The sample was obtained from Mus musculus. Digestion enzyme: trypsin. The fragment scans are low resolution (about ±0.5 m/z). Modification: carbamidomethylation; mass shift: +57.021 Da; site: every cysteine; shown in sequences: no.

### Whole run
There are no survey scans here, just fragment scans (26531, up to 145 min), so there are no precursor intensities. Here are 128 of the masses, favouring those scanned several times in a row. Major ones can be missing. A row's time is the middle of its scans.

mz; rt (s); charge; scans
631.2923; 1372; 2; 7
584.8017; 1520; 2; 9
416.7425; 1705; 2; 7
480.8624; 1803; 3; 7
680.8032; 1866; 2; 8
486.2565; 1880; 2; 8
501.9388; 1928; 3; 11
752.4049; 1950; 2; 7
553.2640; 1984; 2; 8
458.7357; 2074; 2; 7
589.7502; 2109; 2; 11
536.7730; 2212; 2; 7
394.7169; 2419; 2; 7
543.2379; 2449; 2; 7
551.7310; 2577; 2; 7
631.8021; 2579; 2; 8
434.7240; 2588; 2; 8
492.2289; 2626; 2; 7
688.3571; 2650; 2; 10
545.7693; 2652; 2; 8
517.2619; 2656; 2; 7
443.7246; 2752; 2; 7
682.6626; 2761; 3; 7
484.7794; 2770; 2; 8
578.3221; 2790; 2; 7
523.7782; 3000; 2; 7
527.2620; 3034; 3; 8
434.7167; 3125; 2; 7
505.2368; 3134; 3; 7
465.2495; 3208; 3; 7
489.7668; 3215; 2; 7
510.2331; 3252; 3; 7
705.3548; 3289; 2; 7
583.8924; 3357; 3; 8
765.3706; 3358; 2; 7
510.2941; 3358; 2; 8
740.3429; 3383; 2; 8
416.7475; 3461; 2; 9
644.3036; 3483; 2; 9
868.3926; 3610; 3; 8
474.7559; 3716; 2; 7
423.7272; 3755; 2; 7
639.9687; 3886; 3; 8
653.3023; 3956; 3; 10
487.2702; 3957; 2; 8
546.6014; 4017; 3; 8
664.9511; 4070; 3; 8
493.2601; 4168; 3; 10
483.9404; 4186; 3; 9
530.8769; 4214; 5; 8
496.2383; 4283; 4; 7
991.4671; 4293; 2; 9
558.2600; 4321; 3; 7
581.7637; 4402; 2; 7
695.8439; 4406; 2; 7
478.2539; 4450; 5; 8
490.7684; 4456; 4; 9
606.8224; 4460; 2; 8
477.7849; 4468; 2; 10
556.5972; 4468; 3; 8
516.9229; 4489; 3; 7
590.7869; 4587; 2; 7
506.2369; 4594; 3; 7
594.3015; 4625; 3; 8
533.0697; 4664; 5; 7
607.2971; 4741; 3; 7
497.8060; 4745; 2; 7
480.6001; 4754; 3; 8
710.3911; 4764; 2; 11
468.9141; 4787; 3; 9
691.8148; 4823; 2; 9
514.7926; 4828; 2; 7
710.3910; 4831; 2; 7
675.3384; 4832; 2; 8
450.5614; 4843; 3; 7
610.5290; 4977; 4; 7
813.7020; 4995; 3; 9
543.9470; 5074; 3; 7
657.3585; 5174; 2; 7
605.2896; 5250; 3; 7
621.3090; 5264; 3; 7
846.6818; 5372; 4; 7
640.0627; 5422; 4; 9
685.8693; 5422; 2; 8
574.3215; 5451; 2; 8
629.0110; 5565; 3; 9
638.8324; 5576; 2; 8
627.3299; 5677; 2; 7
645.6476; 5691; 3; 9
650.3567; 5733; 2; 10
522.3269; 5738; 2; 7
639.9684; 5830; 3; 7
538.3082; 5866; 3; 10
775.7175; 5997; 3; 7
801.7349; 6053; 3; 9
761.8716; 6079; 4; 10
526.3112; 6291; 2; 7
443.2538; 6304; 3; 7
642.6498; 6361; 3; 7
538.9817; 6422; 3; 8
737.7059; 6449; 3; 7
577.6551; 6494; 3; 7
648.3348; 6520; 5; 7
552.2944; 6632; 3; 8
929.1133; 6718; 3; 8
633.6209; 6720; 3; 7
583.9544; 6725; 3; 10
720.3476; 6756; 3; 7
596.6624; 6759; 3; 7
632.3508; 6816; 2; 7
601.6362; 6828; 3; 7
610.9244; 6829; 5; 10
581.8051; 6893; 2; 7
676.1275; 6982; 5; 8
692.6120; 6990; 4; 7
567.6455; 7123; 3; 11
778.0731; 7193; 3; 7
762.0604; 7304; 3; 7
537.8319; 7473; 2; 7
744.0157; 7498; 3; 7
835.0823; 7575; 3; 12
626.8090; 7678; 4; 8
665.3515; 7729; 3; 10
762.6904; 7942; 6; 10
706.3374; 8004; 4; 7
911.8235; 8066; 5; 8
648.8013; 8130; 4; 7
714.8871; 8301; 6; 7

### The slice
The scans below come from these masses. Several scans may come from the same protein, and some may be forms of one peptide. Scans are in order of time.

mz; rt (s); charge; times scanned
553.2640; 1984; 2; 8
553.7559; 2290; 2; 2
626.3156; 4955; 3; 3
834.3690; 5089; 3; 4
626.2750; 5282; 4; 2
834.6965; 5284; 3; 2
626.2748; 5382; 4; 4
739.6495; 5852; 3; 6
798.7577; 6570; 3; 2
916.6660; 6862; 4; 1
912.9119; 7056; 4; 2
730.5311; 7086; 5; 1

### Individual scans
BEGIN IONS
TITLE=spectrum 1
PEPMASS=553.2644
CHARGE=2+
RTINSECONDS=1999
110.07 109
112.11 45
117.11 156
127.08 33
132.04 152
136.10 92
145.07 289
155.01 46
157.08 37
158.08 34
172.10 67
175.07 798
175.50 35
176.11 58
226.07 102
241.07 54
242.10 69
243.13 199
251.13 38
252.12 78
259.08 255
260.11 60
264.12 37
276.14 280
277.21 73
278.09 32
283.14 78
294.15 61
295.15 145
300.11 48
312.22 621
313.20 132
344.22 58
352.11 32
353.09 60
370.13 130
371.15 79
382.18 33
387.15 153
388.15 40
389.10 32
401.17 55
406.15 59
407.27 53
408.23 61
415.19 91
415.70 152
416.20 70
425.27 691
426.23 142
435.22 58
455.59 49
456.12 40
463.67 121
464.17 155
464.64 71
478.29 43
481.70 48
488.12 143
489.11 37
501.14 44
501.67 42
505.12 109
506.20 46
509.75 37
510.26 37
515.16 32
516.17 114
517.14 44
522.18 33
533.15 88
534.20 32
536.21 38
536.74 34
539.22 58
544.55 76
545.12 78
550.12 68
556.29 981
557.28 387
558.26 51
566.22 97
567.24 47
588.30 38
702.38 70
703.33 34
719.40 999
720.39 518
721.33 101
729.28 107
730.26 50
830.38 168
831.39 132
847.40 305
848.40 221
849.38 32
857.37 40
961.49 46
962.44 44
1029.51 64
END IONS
Top candidate: SGNQYMLHR
How sure: 99%
Source protein: Kininogen-1 (Kng1, O08677)
Peak identities:
110.07 → immonium H
117.11 → a2
127.08 → b2-H2O
136.10 → immonium Y
145.07 → b2
157.08 → y1-H2O
175.07 → y1
241.07 → b3-H2O
242.10 → b3-NH3
259.08 → b3
294.15 → y2-H2O
295.15 → y2-NH3
312.22 → y2
370.13 → b4-NH3
387.15 → b4
388.15 → b4 iso1
408.23 → y3-NH3
425.27 → y3
426.23 → y3 iso1
522.18 → a5
533.15 → b5-NH3
534.20 → b5-NH3 iso1
539.22 → y4-NH3
550.12 → b5
556.29 → y4
557.28 → y4 iso1
719.40 → y5
720.39 → y5 iso1
830.38 → y6-NH3
847.40 → y6
961.49 → y7

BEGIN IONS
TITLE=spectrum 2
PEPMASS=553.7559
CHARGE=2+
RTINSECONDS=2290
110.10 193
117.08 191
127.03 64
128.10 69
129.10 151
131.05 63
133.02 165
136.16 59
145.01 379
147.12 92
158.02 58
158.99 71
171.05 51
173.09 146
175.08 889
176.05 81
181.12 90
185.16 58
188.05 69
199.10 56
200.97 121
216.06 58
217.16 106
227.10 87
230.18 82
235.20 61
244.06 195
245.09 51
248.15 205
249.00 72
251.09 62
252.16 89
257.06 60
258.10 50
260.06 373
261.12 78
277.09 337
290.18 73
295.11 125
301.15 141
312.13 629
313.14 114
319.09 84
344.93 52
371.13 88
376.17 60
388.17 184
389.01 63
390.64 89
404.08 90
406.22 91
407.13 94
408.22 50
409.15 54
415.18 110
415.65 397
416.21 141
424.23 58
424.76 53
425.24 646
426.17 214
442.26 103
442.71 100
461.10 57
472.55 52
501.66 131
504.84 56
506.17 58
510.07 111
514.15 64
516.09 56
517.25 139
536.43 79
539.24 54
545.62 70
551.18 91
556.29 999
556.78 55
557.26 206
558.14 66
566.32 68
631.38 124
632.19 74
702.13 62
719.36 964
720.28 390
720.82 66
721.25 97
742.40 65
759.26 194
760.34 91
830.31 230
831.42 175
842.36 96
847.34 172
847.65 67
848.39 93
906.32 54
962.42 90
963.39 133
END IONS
Relative to scan 1, the neutral mass is about 0.98 Da heavier. Recurring here: scan 1's b2, y1, y2, y3, y4, y5 and y6.
Top candidate: SGN[Deamidated]QYMLHR
How sure: 98%
Source protein: Kininogen-1 (Kng1, O08677)
Peak identities:
110.10 → immonium H
117.08 → a2
127.03 → b2-H2O
136.16 → immonium Y
145.01 → b2
158.02 → y1-NH3
175.08 → y1
260.06 → b3
295.11 → y2-NH3
312.13 → y2
371.13 → b4-NH3
388.17 → b4
389.01 → b4 iso1
424.23 → y6(2+)
425.24 → y3
426.17 → y3 iso1
539.24 → y4-NH3
551.18 → b5
556.29 → y4
719.36 → y5
720.28 → y5 iso1
847.34 → y6
962.42 → y7

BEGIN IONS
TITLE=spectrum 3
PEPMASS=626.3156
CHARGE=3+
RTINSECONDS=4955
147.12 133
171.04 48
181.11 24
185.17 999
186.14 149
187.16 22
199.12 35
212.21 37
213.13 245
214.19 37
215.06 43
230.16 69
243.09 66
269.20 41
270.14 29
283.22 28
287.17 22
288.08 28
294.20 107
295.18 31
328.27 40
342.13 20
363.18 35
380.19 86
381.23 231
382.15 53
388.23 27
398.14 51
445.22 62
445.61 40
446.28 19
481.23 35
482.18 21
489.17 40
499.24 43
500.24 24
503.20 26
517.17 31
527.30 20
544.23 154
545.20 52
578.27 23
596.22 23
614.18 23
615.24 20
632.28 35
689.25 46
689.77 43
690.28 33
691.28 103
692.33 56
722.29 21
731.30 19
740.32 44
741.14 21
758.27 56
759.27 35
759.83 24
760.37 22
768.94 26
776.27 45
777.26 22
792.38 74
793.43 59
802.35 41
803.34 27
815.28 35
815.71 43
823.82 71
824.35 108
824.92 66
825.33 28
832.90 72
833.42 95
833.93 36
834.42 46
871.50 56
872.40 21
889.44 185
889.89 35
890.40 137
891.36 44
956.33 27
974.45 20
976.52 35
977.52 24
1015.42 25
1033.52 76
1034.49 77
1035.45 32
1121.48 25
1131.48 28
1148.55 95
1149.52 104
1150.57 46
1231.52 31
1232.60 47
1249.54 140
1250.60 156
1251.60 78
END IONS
Top candidate: VIEGTKTDGSPTFYSFK
How sure: 99%
Source protein: Kininogen-1 (Kng1, O08677)
Peak identities:
147.12 → y1
185.17 → a2
213.13 → b2
294.20 → y2
342.13 → b3
363.18 → y3-H2O
381.23 → y3
382.15 → y3 iso1
544.23 → y4
545.20 → y4 iso1
691.28 → y5
692.33 → y5 iso1
824.35 → y15-NH3(2+) or y15-H2O(2+)
832.90 → y15(2+)
889.44 → y7
976.52 → y8
977.52 → y8 iso1
1033.52 → y9
1148.55 → y10
1249.54 → y11

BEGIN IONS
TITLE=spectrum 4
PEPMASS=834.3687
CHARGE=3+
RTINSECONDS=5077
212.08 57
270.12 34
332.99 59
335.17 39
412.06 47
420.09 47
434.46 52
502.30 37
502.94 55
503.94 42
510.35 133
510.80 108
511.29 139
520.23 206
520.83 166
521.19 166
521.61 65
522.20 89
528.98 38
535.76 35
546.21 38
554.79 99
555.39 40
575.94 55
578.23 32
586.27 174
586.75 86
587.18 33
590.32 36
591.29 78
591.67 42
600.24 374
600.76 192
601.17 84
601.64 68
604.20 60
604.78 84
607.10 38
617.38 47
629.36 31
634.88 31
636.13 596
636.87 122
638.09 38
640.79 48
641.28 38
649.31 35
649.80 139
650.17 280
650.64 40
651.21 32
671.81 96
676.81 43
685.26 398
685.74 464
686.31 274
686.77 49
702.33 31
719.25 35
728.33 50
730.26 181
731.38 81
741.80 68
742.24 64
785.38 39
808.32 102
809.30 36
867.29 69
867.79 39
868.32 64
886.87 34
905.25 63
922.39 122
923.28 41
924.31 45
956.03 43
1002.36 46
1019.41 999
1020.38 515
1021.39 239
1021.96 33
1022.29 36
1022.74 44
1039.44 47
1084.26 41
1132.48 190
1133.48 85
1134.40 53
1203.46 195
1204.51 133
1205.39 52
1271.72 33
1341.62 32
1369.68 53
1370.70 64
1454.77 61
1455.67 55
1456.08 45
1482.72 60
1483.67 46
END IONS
Top candidate: ERFPSLHGDCVALPNGDDGECR
How sure: 99%
Source protein: Kininogen-1 (Kng1, O08677)
Peak identities:
335.17 → y2
502.30 → a4
510.35 → y9(2+)
520.23 → b9(2+)
521.19 → y4
600.76 → b10(2+)
617.38 → b5
636.13 → y5
650.17 → b11(2+)
685.74 → b12(2+)
730.26 → b6
731.38 → b6 iso1
741.80 → b13(2+)
808.32 → y7
809.30 → y7 iso1
905.25 → y8-NH3
922.39 → y8
923.28 → y8 iso1
1002.36 → y9-NH3
1019.41 → y9
1020.38 → y9 iso1
1039.44 → b9
1132.48 → y10
1133.48 → y10 iso1
1203.46 → y11
1204.51 → y11 iso1
1369.68 → b12
1482.72 → b13
1483.67 → b13 iso1

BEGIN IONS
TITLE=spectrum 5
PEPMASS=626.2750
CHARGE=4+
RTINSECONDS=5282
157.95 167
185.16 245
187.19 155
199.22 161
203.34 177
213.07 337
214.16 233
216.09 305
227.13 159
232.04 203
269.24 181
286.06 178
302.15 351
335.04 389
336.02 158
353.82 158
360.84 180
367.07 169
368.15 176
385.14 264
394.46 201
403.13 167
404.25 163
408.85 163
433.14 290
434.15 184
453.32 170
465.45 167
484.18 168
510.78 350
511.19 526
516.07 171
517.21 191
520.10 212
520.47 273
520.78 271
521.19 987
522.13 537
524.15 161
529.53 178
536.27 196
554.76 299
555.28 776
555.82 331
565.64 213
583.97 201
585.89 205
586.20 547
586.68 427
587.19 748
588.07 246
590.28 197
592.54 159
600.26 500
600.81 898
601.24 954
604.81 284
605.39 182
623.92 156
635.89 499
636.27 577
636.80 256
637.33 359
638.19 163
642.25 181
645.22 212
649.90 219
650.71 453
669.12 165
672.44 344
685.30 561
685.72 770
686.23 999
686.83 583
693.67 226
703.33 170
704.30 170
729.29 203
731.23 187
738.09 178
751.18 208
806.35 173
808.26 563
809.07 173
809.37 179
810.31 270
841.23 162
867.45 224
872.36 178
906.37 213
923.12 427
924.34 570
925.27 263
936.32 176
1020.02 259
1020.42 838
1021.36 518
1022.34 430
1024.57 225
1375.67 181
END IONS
Relative to scan 4, the neutral mass is about 0.99 Da heavier. The peaks in common include scan 4's b9(2+), b11(2+), b12(2+), y2, y4, y5, y7 and y9(2+).
Top candidate: ERFPSLHGDCVALPN[Deamidated]GDDGECR
How sure: 98%
Source protein: Kininogen-1 (Kng1, O08677)
Peak identities:
286.06 → b2
335.04 → y2
433.14 → b3
510.78 → y9(2+)
520.47 → b9(2+)
521.19 → y4
600.26 → b10(2+) or b5-NH3
636.27 → y5
649.90 → b11(2+)
685.72 → b12(2+)
751.18 → y6
808.26 → y7
809.07 → y7 iso1
867.45 → b7 or b16-H2O(2+)
906.37 → b8-H2O or y8-NH3
923.12 → y8
924.34 → b8
925.27 → b8 iso1
1020.02 → b19(2+)
1020.42 → y9
1021.36 → y9 iso1

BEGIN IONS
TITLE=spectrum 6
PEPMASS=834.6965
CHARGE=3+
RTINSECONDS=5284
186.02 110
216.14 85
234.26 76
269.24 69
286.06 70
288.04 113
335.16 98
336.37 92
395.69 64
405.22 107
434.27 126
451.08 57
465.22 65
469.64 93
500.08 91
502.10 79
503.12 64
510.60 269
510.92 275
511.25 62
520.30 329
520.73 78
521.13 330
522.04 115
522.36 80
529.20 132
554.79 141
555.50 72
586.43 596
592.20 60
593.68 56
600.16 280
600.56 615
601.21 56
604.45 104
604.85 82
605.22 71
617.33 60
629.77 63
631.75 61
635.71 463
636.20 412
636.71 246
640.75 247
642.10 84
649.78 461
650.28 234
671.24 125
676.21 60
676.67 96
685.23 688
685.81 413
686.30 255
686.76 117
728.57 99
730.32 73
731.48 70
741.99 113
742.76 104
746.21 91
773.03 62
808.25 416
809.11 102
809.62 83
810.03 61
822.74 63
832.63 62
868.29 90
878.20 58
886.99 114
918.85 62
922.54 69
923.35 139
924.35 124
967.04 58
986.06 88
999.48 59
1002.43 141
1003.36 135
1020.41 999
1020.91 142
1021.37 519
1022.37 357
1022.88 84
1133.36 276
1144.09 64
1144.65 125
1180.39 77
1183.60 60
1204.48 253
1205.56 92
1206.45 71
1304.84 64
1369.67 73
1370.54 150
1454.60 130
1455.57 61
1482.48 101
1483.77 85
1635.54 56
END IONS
The same neutral mass as scan 5, at another charge and at about the same time. Recurring here: scan 5's b12(2+), y2, y4, y5, y7, y8, y9 and y9(2+).
Top candidate: ERFPSLHGDCVALPN[Deamidated]GDDGECR
How sure: 90%
Source protein: Kininogen-1 (Kng1, O08677)
Peak identities:
269.24 → b2-NH3
286.06 → b2
335.16 → y2
405.22 → a3
434.27 → b7(2+)
510.92 → y9(2+)
520.30 → b9(2+)
521.13 → y4
522.04 → y4 iso1
593.68 → y11-H2O(2+)
600.56 → b10(2+)
617.33 → b5
636.20 → y5
640.75 → b11-H2O(2+)
649.78 → b11(2+)
685.23 → b12(2+)
730.32 → b6
741.99 → b13(2+)
808.25 → y7
809.11 → y7 iso1
886.99 → y16(2+)
923.35 → y8
1002.43 → y9-H2O
1020.41 → y9
1133.36 → y10
1204.48 → y11
1205.56 → y11 iso1
1369.67 → b12
1635.54 → y15

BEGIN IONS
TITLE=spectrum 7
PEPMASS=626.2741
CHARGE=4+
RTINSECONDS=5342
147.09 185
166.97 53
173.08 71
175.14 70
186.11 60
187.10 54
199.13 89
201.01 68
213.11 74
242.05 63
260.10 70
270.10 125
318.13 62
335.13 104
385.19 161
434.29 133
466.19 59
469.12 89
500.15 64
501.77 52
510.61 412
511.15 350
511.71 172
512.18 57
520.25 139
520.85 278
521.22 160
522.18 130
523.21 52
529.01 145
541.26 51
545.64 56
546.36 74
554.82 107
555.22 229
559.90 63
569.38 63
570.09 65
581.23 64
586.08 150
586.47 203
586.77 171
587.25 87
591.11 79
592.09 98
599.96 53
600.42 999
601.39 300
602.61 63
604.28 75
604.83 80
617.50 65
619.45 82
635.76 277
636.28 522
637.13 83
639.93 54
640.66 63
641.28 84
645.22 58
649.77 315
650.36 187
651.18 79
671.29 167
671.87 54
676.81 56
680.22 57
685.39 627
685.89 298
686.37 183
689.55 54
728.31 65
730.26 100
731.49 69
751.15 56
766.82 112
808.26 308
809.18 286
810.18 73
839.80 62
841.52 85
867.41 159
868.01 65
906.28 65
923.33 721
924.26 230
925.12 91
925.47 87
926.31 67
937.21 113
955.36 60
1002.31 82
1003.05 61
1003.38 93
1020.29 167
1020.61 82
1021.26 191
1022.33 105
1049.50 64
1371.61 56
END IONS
Same neutral mass as scan 6, in a different charge state. Shared peaks include scan 6's b12(2+), y2, y4, y5, y7, y8, y9 and y9(2+).
Top candidate: ERFPSLHGDCVALPN[Deamidated]GDDGECR
How sure: 90%
Source protein: Kininogen-1 (Kng1, O08677)
Peak identities:
175.14 → y1
318.13 → y2-NH3
335.13 → y2
434.29 → b7(2+)
510.61 → y9(2+)
520.25 → b9(2+)
521.22 → y4
600.42 → b10(2+)
636.28 → y5
637.13 → y5 iso1
649.77 → b11(2+)
685.39 → b12(2+)
730.26 → b6
751.15 → y6
808.26 → y7
867.41 → b7
923.33 → y8
1002.31 → y9-H2O
1020.29 → y9

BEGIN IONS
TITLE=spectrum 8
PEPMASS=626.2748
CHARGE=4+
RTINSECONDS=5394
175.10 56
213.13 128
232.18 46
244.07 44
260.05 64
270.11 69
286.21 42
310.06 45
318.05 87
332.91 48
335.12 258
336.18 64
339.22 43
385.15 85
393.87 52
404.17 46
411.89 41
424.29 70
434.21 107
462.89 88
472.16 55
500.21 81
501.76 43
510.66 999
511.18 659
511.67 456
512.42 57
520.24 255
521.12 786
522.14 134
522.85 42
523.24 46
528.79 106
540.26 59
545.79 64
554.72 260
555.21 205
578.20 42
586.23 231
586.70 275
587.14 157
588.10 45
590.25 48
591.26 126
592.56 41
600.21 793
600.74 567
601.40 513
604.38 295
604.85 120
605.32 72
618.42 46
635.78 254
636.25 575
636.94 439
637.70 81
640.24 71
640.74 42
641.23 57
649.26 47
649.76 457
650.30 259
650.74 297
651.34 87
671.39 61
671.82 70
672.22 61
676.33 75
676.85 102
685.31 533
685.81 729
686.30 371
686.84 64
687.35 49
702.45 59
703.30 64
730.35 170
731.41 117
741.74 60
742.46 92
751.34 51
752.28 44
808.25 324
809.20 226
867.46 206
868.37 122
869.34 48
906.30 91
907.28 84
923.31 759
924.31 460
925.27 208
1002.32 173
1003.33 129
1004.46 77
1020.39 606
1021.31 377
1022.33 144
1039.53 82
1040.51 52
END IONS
Same precursor as scan 5, but 2 min later. Shared peaks include that scan's y2, y4, y5, y6, y7, y8, y9 and y9(2+).
Top candidate: ERFPSLHGDCVALPN[Deamidated]GDDGECR
How sure: 90%
Source protein: Kininogen-1 (Kng1, O08677)
Peak identities:
175.10 → y1
286.21 → b2
318.05 → y2-NH3
335.12 → y2
434.21 → b7(2+)
462.89 → b8(2+)
510.66 → y9(2+)
520.24 → b9(2+)
521.12 → y4
522.14 → y4 iso1
600.74 → b10(2+)
636.25 → y5
649.76 → b11(2+)
685.81 → b12(2+)
730.35 → b6
751.34 → y6
808.25 → y7
867.46 → b7
868.37 → b7 iso1
906.30 → y8-NH3
923.31 → y8
924.31 → y8 iso1
1002.32 → y9-H2O
1020.39 → y9
1021.31 → y9 iso1
1039.53 → b9
1040.51 → b9 iso1

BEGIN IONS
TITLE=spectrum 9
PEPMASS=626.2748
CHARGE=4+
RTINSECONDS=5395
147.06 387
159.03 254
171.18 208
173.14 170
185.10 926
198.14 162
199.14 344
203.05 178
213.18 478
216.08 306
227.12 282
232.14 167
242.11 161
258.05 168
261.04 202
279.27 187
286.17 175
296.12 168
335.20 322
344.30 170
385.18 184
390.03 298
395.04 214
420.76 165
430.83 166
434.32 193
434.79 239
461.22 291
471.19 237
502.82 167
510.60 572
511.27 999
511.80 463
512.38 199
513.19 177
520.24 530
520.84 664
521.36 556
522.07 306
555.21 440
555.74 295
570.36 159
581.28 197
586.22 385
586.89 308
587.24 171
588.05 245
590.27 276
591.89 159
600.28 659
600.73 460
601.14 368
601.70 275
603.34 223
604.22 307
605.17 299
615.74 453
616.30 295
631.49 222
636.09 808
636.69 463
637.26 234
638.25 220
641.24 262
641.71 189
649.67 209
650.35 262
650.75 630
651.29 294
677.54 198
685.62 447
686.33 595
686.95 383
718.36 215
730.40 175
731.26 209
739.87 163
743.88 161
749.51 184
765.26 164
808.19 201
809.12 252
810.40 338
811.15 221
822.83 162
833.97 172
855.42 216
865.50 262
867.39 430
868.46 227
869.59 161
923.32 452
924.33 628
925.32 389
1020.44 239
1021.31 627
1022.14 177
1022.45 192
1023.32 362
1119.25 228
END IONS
The same precursor as scan 8 and at about the same time. Recurring here: that scan's b9(2+), b11(2+), b12(2+), y2, y4, y5, y7 and y8.
Top candidate: ERFPSLHGDCVALPN[Deamidated]GDDGECR
How sure: 90%
Source protein: Kininogen-1 (Kng1, O08677)
Peak identities:
258.05 → a2
286.17 → b2
335.20 → y2
434.32 → b7(2+)
520.24 → b9(2+)
521.36 → y4
600.28 → b10(2+) or b5-NH3
636.09 → y5
649.67 → b11(2+)
685.62 → b12(2+)
730.40 → b6
808.19 → y7
867.39 → b7
868.46 → b7 iso1
923.32 → y8
924.33 → b8
925.32 → b8 iso1
1020.44 → y9 or b19(2+)

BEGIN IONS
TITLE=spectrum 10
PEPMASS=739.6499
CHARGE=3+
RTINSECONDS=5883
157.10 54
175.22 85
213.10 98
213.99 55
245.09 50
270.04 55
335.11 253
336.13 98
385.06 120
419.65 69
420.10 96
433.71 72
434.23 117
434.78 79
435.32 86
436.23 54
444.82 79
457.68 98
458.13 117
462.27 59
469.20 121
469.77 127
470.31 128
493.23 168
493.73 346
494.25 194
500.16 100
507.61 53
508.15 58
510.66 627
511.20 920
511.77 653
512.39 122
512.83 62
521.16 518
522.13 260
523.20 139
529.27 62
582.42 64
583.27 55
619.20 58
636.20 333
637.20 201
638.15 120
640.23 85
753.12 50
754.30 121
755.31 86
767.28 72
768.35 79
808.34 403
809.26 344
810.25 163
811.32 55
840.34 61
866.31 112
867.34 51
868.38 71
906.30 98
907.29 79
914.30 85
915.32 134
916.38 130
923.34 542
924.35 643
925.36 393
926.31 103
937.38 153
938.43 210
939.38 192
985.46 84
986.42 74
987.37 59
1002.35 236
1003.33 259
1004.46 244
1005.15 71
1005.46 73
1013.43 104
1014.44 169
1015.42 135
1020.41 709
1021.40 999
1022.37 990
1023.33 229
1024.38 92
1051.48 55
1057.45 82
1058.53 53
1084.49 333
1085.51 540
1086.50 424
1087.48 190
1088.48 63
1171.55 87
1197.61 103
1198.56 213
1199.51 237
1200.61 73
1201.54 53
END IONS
Compared with scan 7, the neutral mass is about 285.14 Da lighter. Shared peaks include scan 7's y1, y2, y4, y5, y7, y8, y9 and y9(2+). Moved by the same mass, divided by the ion's charge: scan 7's b7 to 582.42 (b5 here), b10(2+) to 457.68 (b8(2+) here).
Top candidate: FPSLHGDCVALPN[Deamidated]GDDGECR
How sure: 90%
Source protein: Kininogen-1 (Kng1, O08677)
Peak identities:
157.10 → y1-H2O
175.22 → y1
245.09 → b2
335.11 → y2
457.68 → b8(2+)
462.27 → y8(2+)
510.66 → y9(2+)
521.16 → y4
582.42 → b5
619.20 → y5-NH3
636.20 → y5
754.30 → b7
808.34 → y7
868.38 → b17-H2O(2+)
906.30 → y8-NH3
914.30 → b8
923.34 → y8
985.46 → a9
1002.35 → y9-H2O
1003.33 → y9-NH3
1013.43 → b9
1020.41 → y9
1084.49 → b10
1197.61 → b11

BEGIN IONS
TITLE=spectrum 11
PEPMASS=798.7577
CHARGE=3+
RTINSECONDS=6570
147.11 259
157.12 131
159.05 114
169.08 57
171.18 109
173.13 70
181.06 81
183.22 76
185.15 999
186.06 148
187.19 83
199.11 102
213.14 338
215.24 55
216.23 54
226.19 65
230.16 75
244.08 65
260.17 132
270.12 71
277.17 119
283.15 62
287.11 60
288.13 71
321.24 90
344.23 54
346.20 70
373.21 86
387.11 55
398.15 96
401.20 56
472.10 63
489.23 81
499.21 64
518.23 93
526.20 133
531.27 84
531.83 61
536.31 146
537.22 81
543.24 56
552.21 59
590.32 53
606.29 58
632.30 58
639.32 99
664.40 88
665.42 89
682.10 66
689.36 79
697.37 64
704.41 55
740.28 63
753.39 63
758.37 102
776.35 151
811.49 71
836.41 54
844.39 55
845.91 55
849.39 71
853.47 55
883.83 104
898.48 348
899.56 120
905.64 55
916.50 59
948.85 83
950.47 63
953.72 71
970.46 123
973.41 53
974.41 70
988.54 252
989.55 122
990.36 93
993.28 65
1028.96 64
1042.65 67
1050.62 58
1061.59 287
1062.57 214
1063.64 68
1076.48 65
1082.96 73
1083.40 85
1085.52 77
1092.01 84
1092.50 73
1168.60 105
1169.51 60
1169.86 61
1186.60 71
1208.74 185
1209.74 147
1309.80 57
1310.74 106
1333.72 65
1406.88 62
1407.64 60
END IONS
Compared with scan 3, the neutral mass is about 517.33 Da heavier. The peaks in common include that scan's b2 and y1. Moved by the same mass: scan 3's y2 to 811.49 (y6 here), y3 to 898.48 (y7 here), y4 to 1061.59 (y8 here), y5 to 1208.74 (y9 here), y7 to 1406.88 (y11 here).
Top candidate: VIEGTKTDGSPTFYSFKYLIK
How sure: 99%
Source protein: Kininogen-1 (Kng1, O08677)
Peak identities:
147.11 → y1
185.15 → a2
213.14 → b2
260.17 → y2
373.21 → y3
531.27 → y8(2+)
536.31 → y4
543.24 → b11(2+)
664.40 → y5
776.35 → y13(2+)
811.49 → y6
844.39 → b8
883.83 → y15(2+)
898.48 → y7
899.56 → y7 iso1
970.46 → b10-H2O
988.54 → b10
989.55 → b10 iso1
1061.59 → y8
1062.57 → y8 iso1
1085.52 → b11
1092.01 → y19(2+)
1168.60 → b12-H2O
1186.60 → b12
1208.74 → y9
1209.74 → y9 iso1
1309.80 → y10
1333.72 → b13
1406.88 → y11

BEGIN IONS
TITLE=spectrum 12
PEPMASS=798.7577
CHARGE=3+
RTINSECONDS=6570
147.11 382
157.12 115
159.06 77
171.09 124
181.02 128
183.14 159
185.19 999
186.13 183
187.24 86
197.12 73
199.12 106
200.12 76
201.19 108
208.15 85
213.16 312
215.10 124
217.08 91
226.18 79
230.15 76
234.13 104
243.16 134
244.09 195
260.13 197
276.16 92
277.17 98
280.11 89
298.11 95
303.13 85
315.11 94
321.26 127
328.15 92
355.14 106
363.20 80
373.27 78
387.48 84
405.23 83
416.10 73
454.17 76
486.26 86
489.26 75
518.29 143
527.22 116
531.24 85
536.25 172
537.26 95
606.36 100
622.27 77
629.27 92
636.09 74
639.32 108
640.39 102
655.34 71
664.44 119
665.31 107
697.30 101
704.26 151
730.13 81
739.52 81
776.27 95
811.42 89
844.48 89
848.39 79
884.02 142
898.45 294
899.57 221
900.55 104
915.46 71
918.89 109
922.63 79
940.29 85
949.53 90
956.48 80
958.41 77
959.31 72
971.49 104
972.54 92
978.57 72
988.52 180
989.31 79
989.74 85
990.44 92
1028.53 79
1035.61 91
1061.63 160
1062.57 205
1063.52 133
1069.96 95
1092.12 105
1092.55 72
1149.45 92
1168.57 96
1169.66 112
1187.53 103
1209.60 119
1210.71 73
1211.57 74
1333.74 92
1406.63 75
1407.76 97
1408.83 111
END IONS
Same precursor as scan 11 and at about the same time. Shared peaks include that scan's y3, y4, y5, y6, y7, y8, y11 and y15(2+).
Top candidate: VIEGTKTDGSPTFYSFKYLIK
How sure: 99%
Source protein: Kininogen-1 (Kng1, O08677)
Peak identities:
147.11 → y1
185.19 → a2
213.16 → b2
243.16 → y2-NH3
260.13 → y2
373.27 → y3
518.29 → y4-H2O
536.25 → y4
655.34 → y10(2+)
664.44 → y5
811.42 → y6
844.48 → b8
884.02 → y15(2+)
898.45 → y7
988.52 → b10
1061.63 → y8
1168.57 → b12-H2O
1333.74 → b13
1406.63 → y11

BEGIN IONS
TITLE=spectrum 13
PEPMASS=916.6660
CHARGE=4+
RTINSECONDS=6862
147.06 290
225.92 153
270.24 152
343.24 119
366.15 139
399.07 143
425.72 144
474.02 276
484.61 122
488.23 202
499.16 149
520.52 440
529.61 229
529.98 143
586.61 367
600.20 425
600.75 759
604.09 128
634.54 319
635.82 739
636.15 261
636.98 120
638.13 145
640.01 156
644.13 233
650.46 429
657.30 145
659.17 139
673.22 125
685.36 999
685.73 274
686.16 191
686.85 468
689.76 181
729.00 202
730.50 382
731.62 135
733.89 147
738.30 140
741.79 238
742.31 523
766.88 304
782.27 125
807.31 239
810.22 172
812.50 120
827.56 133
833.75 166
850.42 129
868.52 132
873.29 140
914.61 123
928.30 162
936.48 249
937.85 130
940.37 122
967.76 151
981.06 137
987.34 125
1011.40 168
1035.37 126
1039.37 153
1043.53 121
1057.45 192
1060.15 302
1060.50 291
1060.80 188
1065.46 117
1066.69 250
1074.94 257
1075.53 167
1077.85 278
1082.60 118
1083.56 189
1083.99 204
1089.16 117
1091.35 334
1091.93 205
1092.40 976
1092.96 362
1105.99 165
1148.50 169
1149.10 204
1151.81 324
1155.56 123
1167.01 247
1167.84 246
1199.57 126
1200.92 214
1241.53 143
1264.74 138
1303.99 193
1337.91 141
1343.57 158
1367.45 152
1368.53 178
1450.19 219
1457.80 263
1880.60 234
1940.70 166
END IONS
Against scan 4, the neutral mass is about 1162.55 Da heavier. The peaks in common include scan 4's b6, b9, b9(2+), b10(2+) and b12(2+). Shifted by that mass, divided by the ion's charge: scan 4's y9(2+) to 1091.35 (y19(2+) here).
Top candidate: ERFPSLHGDCVALPNGDDGECRGNLFM[Oxidation]DINNK
How sure: 60%
Source protein: Kininogen-1 (Kng1, O08677), if the peptide is right
Peak identities:
147.06 → y1
488.23 → y4
520.52 → b9(2+)
600.75 → b10(2+)
685.36 → b12(2+)
730.50 → b6
731.62 → b6 iso1
742.31 → b13(2+)
850.42 → b7-NH3
1039.37 → b9
1074.94 → b20-H2O(2+)
1083.99 → b20(2+)
1091.35 → y19(2+)
1148.50 → y20(2+)
1199.57 → b10
1337.91 → y11
1457.80 → b26(2+)

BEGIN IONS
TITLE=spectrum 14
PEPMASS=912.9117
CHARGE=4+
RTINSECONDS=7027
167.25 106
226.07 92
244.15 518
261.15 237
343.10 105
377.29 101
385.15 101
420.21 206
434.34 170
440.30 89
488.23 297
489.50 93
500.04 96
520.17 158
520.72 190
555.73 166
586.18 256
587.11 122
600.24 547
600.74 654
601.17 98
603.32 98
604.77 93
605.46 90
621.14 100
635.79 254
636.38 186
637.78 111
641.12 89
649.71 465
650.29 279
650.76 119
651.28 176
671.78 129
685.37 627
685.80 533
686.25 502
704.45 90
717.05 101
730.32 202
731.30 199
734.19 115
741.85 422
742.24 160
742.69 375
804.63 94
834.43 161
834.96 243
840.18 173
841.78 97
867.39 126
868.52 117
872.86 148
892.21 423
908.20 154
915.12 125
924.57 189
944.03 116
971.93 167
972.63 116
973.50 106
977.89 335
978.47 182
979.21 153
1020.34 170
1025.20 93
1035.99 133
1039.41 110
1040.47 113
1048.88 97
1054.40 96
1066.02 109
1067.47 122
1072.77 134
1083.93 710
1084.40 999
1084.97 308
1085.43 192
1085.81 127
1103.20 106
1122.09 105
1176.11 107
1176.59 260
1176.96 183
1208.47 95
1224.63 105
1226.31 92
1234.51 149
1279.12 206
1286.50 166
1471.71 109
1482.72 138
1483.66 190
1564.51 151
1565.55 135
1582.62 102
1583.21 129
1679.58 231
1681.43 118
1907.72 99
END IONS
Relative to scan 5, this peptide measures about 1146.55 Da heavier. The peaks in common include that scan's b8, b9(2+), b11(2+), b12(2+) and b19(2+). Moved by the same mass, divided by the ion's charge: that scan's y9(2+) to 1083.93 (y19(2+) here).
Top candidate: ERFPSLHGDCVALPN[Deamidated]GDDGECRGNLFMDINNK
How sure: 90%
Source protein: Kininogen-1 (Kng1, O08677)
Peak identities:
261.15 → y2
434.34 → b7(2+)
488.23 → y4
520.17 → b9(2+)
586.18 → y5-NH3
587.11 → y5-NH3 iso1
600.74 → b10(2+)
603.32 → y5
649.71 → b11(2+)
685.37 → b12(2+)
730.32 → b6
734.19 → y6
741.85 → b13(2+)
834.43 → y14(2+)
867.39 → b7
892.21 → y15(2+)
924.57 → b8
972.63 → b26(3+)
977.89 → y17(2+)
1020.34 → b19(2+)
1039.41 → b9
1083.93 → y19(2+)
1122.09 → y30(3+)
1176.11 → y21(2+)
1482.72 → b13

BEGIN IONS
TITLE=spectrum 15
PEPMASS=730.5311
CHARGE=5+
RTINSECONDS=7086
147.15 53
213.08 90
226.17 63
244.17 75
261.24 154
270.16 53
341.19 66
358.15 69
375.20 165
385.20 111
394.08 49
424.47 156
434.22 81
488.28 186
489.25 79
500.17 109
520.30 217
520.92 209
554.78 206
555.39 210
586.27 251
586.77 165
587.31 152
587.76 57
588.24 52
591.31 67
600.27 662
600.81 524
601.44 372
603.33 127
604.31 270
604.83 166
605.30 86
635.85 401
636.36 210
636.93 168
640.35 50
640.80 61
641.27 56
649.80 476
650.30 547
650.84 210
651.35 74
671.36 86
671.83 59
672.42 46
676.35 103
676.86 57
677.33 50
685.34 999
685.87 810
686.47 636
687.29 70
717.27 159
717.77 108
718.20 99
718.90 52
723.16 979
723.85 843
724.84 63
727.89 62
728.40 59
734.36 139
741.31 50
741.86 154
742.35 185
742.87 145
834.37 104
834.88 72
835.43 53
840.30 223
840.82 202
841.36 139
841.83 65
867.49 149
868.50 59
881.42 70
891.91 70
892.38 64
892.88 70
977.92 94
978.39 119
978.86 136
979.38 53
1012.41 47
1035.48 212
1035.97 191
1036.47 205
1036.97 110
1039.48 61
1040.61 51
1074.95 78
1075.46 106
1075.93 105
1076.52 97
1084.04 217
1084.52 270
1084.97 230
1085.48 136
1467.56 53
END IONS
The same neutral mass as scan 14, at another charge. Shared peaks include that scan's y2, y4, y5, y6, y14(2+), y15(2+), y17(2+) and y19(2+).
Top candidate: ERFPSLHGDCVALPN[Deamidated]GDDGECRGNLFMDINNK
How sure: 90%
Source protein: Kininogen-1 (Kng1, O08677)
Peak identities:
147.15 → y1
244.17 → y2-NH3
261.24 → y2
358.15 → y3-NH3
375.20 → y3
434.22 → b7(2+)
488.28 → y4
489.25 → y4 iso1
520.30 → b9(2+)
554.78 → y9(2+)
586.27 → y5-NH3
600.27 → b10(2+) or b5-NH3
603.33 → y5
649.80 → b11(2+)
685.34 → b12(2+)
723.16 → y19(3+)
734.36 → y6
741.31 → y12(2+)
834.37 → y14(2+)
867.49 → b7
868.50 → b7 iso1
881.42 → y7
891.91 → y15(2+)
978.39 → y17(2+)
1035.48 → y18(2+)
1039.48 → b9
1040.61 → b9 iso1
1084.04 → y19(2+)
1084.97 → b20(2+)

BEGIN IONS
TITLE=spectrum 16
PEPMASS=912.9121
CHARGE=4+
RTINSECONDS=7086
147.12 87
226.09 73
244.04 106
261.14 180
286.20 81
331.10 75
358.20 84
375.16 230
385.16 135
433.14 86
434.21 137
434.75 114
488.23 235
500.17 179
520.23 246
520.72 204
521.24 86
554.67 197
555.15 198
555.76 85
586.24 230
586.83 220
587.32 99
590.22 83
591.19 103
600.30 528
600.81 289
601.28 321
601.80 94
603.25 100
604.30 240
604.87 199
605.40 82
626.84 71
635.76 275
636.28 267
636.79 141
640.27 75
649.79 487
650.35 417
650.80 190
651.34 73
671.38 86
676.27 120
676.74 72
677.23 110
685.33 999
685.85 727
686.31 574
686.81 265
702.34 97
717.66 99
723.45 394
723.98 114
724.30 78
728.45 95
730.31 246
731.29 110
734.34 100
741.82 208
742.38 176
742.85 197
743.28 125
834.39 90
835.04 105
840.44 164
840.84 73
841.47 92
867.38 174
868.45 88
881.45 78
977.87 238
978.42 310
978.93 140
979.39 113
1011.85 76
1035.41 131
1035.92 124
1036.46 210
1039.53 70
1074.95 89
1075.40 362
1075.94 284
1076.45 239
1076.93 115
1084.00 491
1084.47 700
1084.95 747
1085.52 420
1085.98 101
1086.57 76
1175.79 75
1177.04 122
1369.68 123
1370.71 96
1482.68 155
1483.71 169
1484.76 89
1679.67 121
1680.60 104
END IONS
The same neutral mass as scan 15, in a different charge state and at about the same time. Recurring here: that scan's y4, y5, y6, y7, y14(2+), y17(2+), y18(2+) and y19(2+).
Top candidate: ERFPSLHGDCVALPN[Deamidated]GDDGECRGNLFMDINNK
How sure: 80%
Could also be: ERFPSLHGDCVALPNGDDGECRGN[Deamidated]LFMDINNK [10%]
The fragments leave the site open.
Source protein: Kininogen-1 (Kng1, O08677)
Peak identities (best match):
147.12 → y1
261.14 → y2
286.20 → b2
358.20 → y3-NH3
375.16 → y3
433.14 → b3
434.21 → b7(2+)
488.23 → y4
520.23 → b9(2+)
586.24 → y5-NH3
600.30 → b10(2+) or b5-NH3
603.25 → y5
649.79 → b11(2+)
685.33 → b12(2+)
723.45 → b20(3+) or y19(3+)
730.31 → b6
731.29 → b6 iso1
734.34 → y6
741.82 → b13(2+) or y12(2+)
834.39 → y14(2+)
867.38 → b7
868.45 → b7 iso1
881.45 → y7
978.42 → y17(2+)
1035.41 → y18(2+)
1039.53 → b9
1084.00 → y19(2+)
1084.95 → b20(2+)
1175.79 → y21(2+)
1369.68 → b12
1370.71 → b12 iso1
1482.68 → b13
1483.71 → b13 iso1

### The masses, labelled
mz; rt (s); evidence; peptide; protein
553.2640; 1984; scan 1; SGNQYMLHR; Kng1
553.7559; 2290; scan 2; SGN[Deamidated]QYMLHR; Kng1
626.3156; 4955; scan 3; VIEGTKTDGSPTFYSFK; Kng1
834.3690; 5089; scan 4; ERFPSLHGDCVALPNGDDGECR; Kng1
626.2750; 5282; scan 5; ERFPSLHGDCVALPN[Deamidated]GDDGECR; Kng1
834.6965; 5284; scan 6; ERFPSLHGDCVALPN[Deamidated]GDDGECR; Kng1
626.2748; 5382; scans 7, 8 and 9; ERFPSLHGDCVALPN[Deamidated]GDDGECR; Kng1
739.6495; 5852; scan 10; FPSLHGDCVALPN[Deamidated]GDDGECR; Kng1
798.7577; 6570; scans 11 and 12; VIEGTKTDGSPTFYSFKYLIK; Kng1
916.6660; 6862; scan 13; ERFPSLHGDCVALPNGDDGECRGNLFM[Oxidation]DINNK (uncertain); Kng1, if the peptide is right
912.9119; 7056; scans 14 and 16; ERFPSLHGDCVALPN[Deamidated]GDDGECRGNLFMDINNK; Kng1
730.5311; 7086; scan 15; ERFPSLHGDCVALPN[Deamidated]GDDGECRGNLFMDINNK; Kng1

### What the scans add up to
- Scans 1, 2, 3, 4, 5, 6, 7, 8, 9, 10, 11, 12, 14, 15 and 16: 6 peptides of Kininogen-1 (Kng1, O08677). These scans cover residues 50-79 and 208-239 of its 661 residues. Scan 13 may belong here too.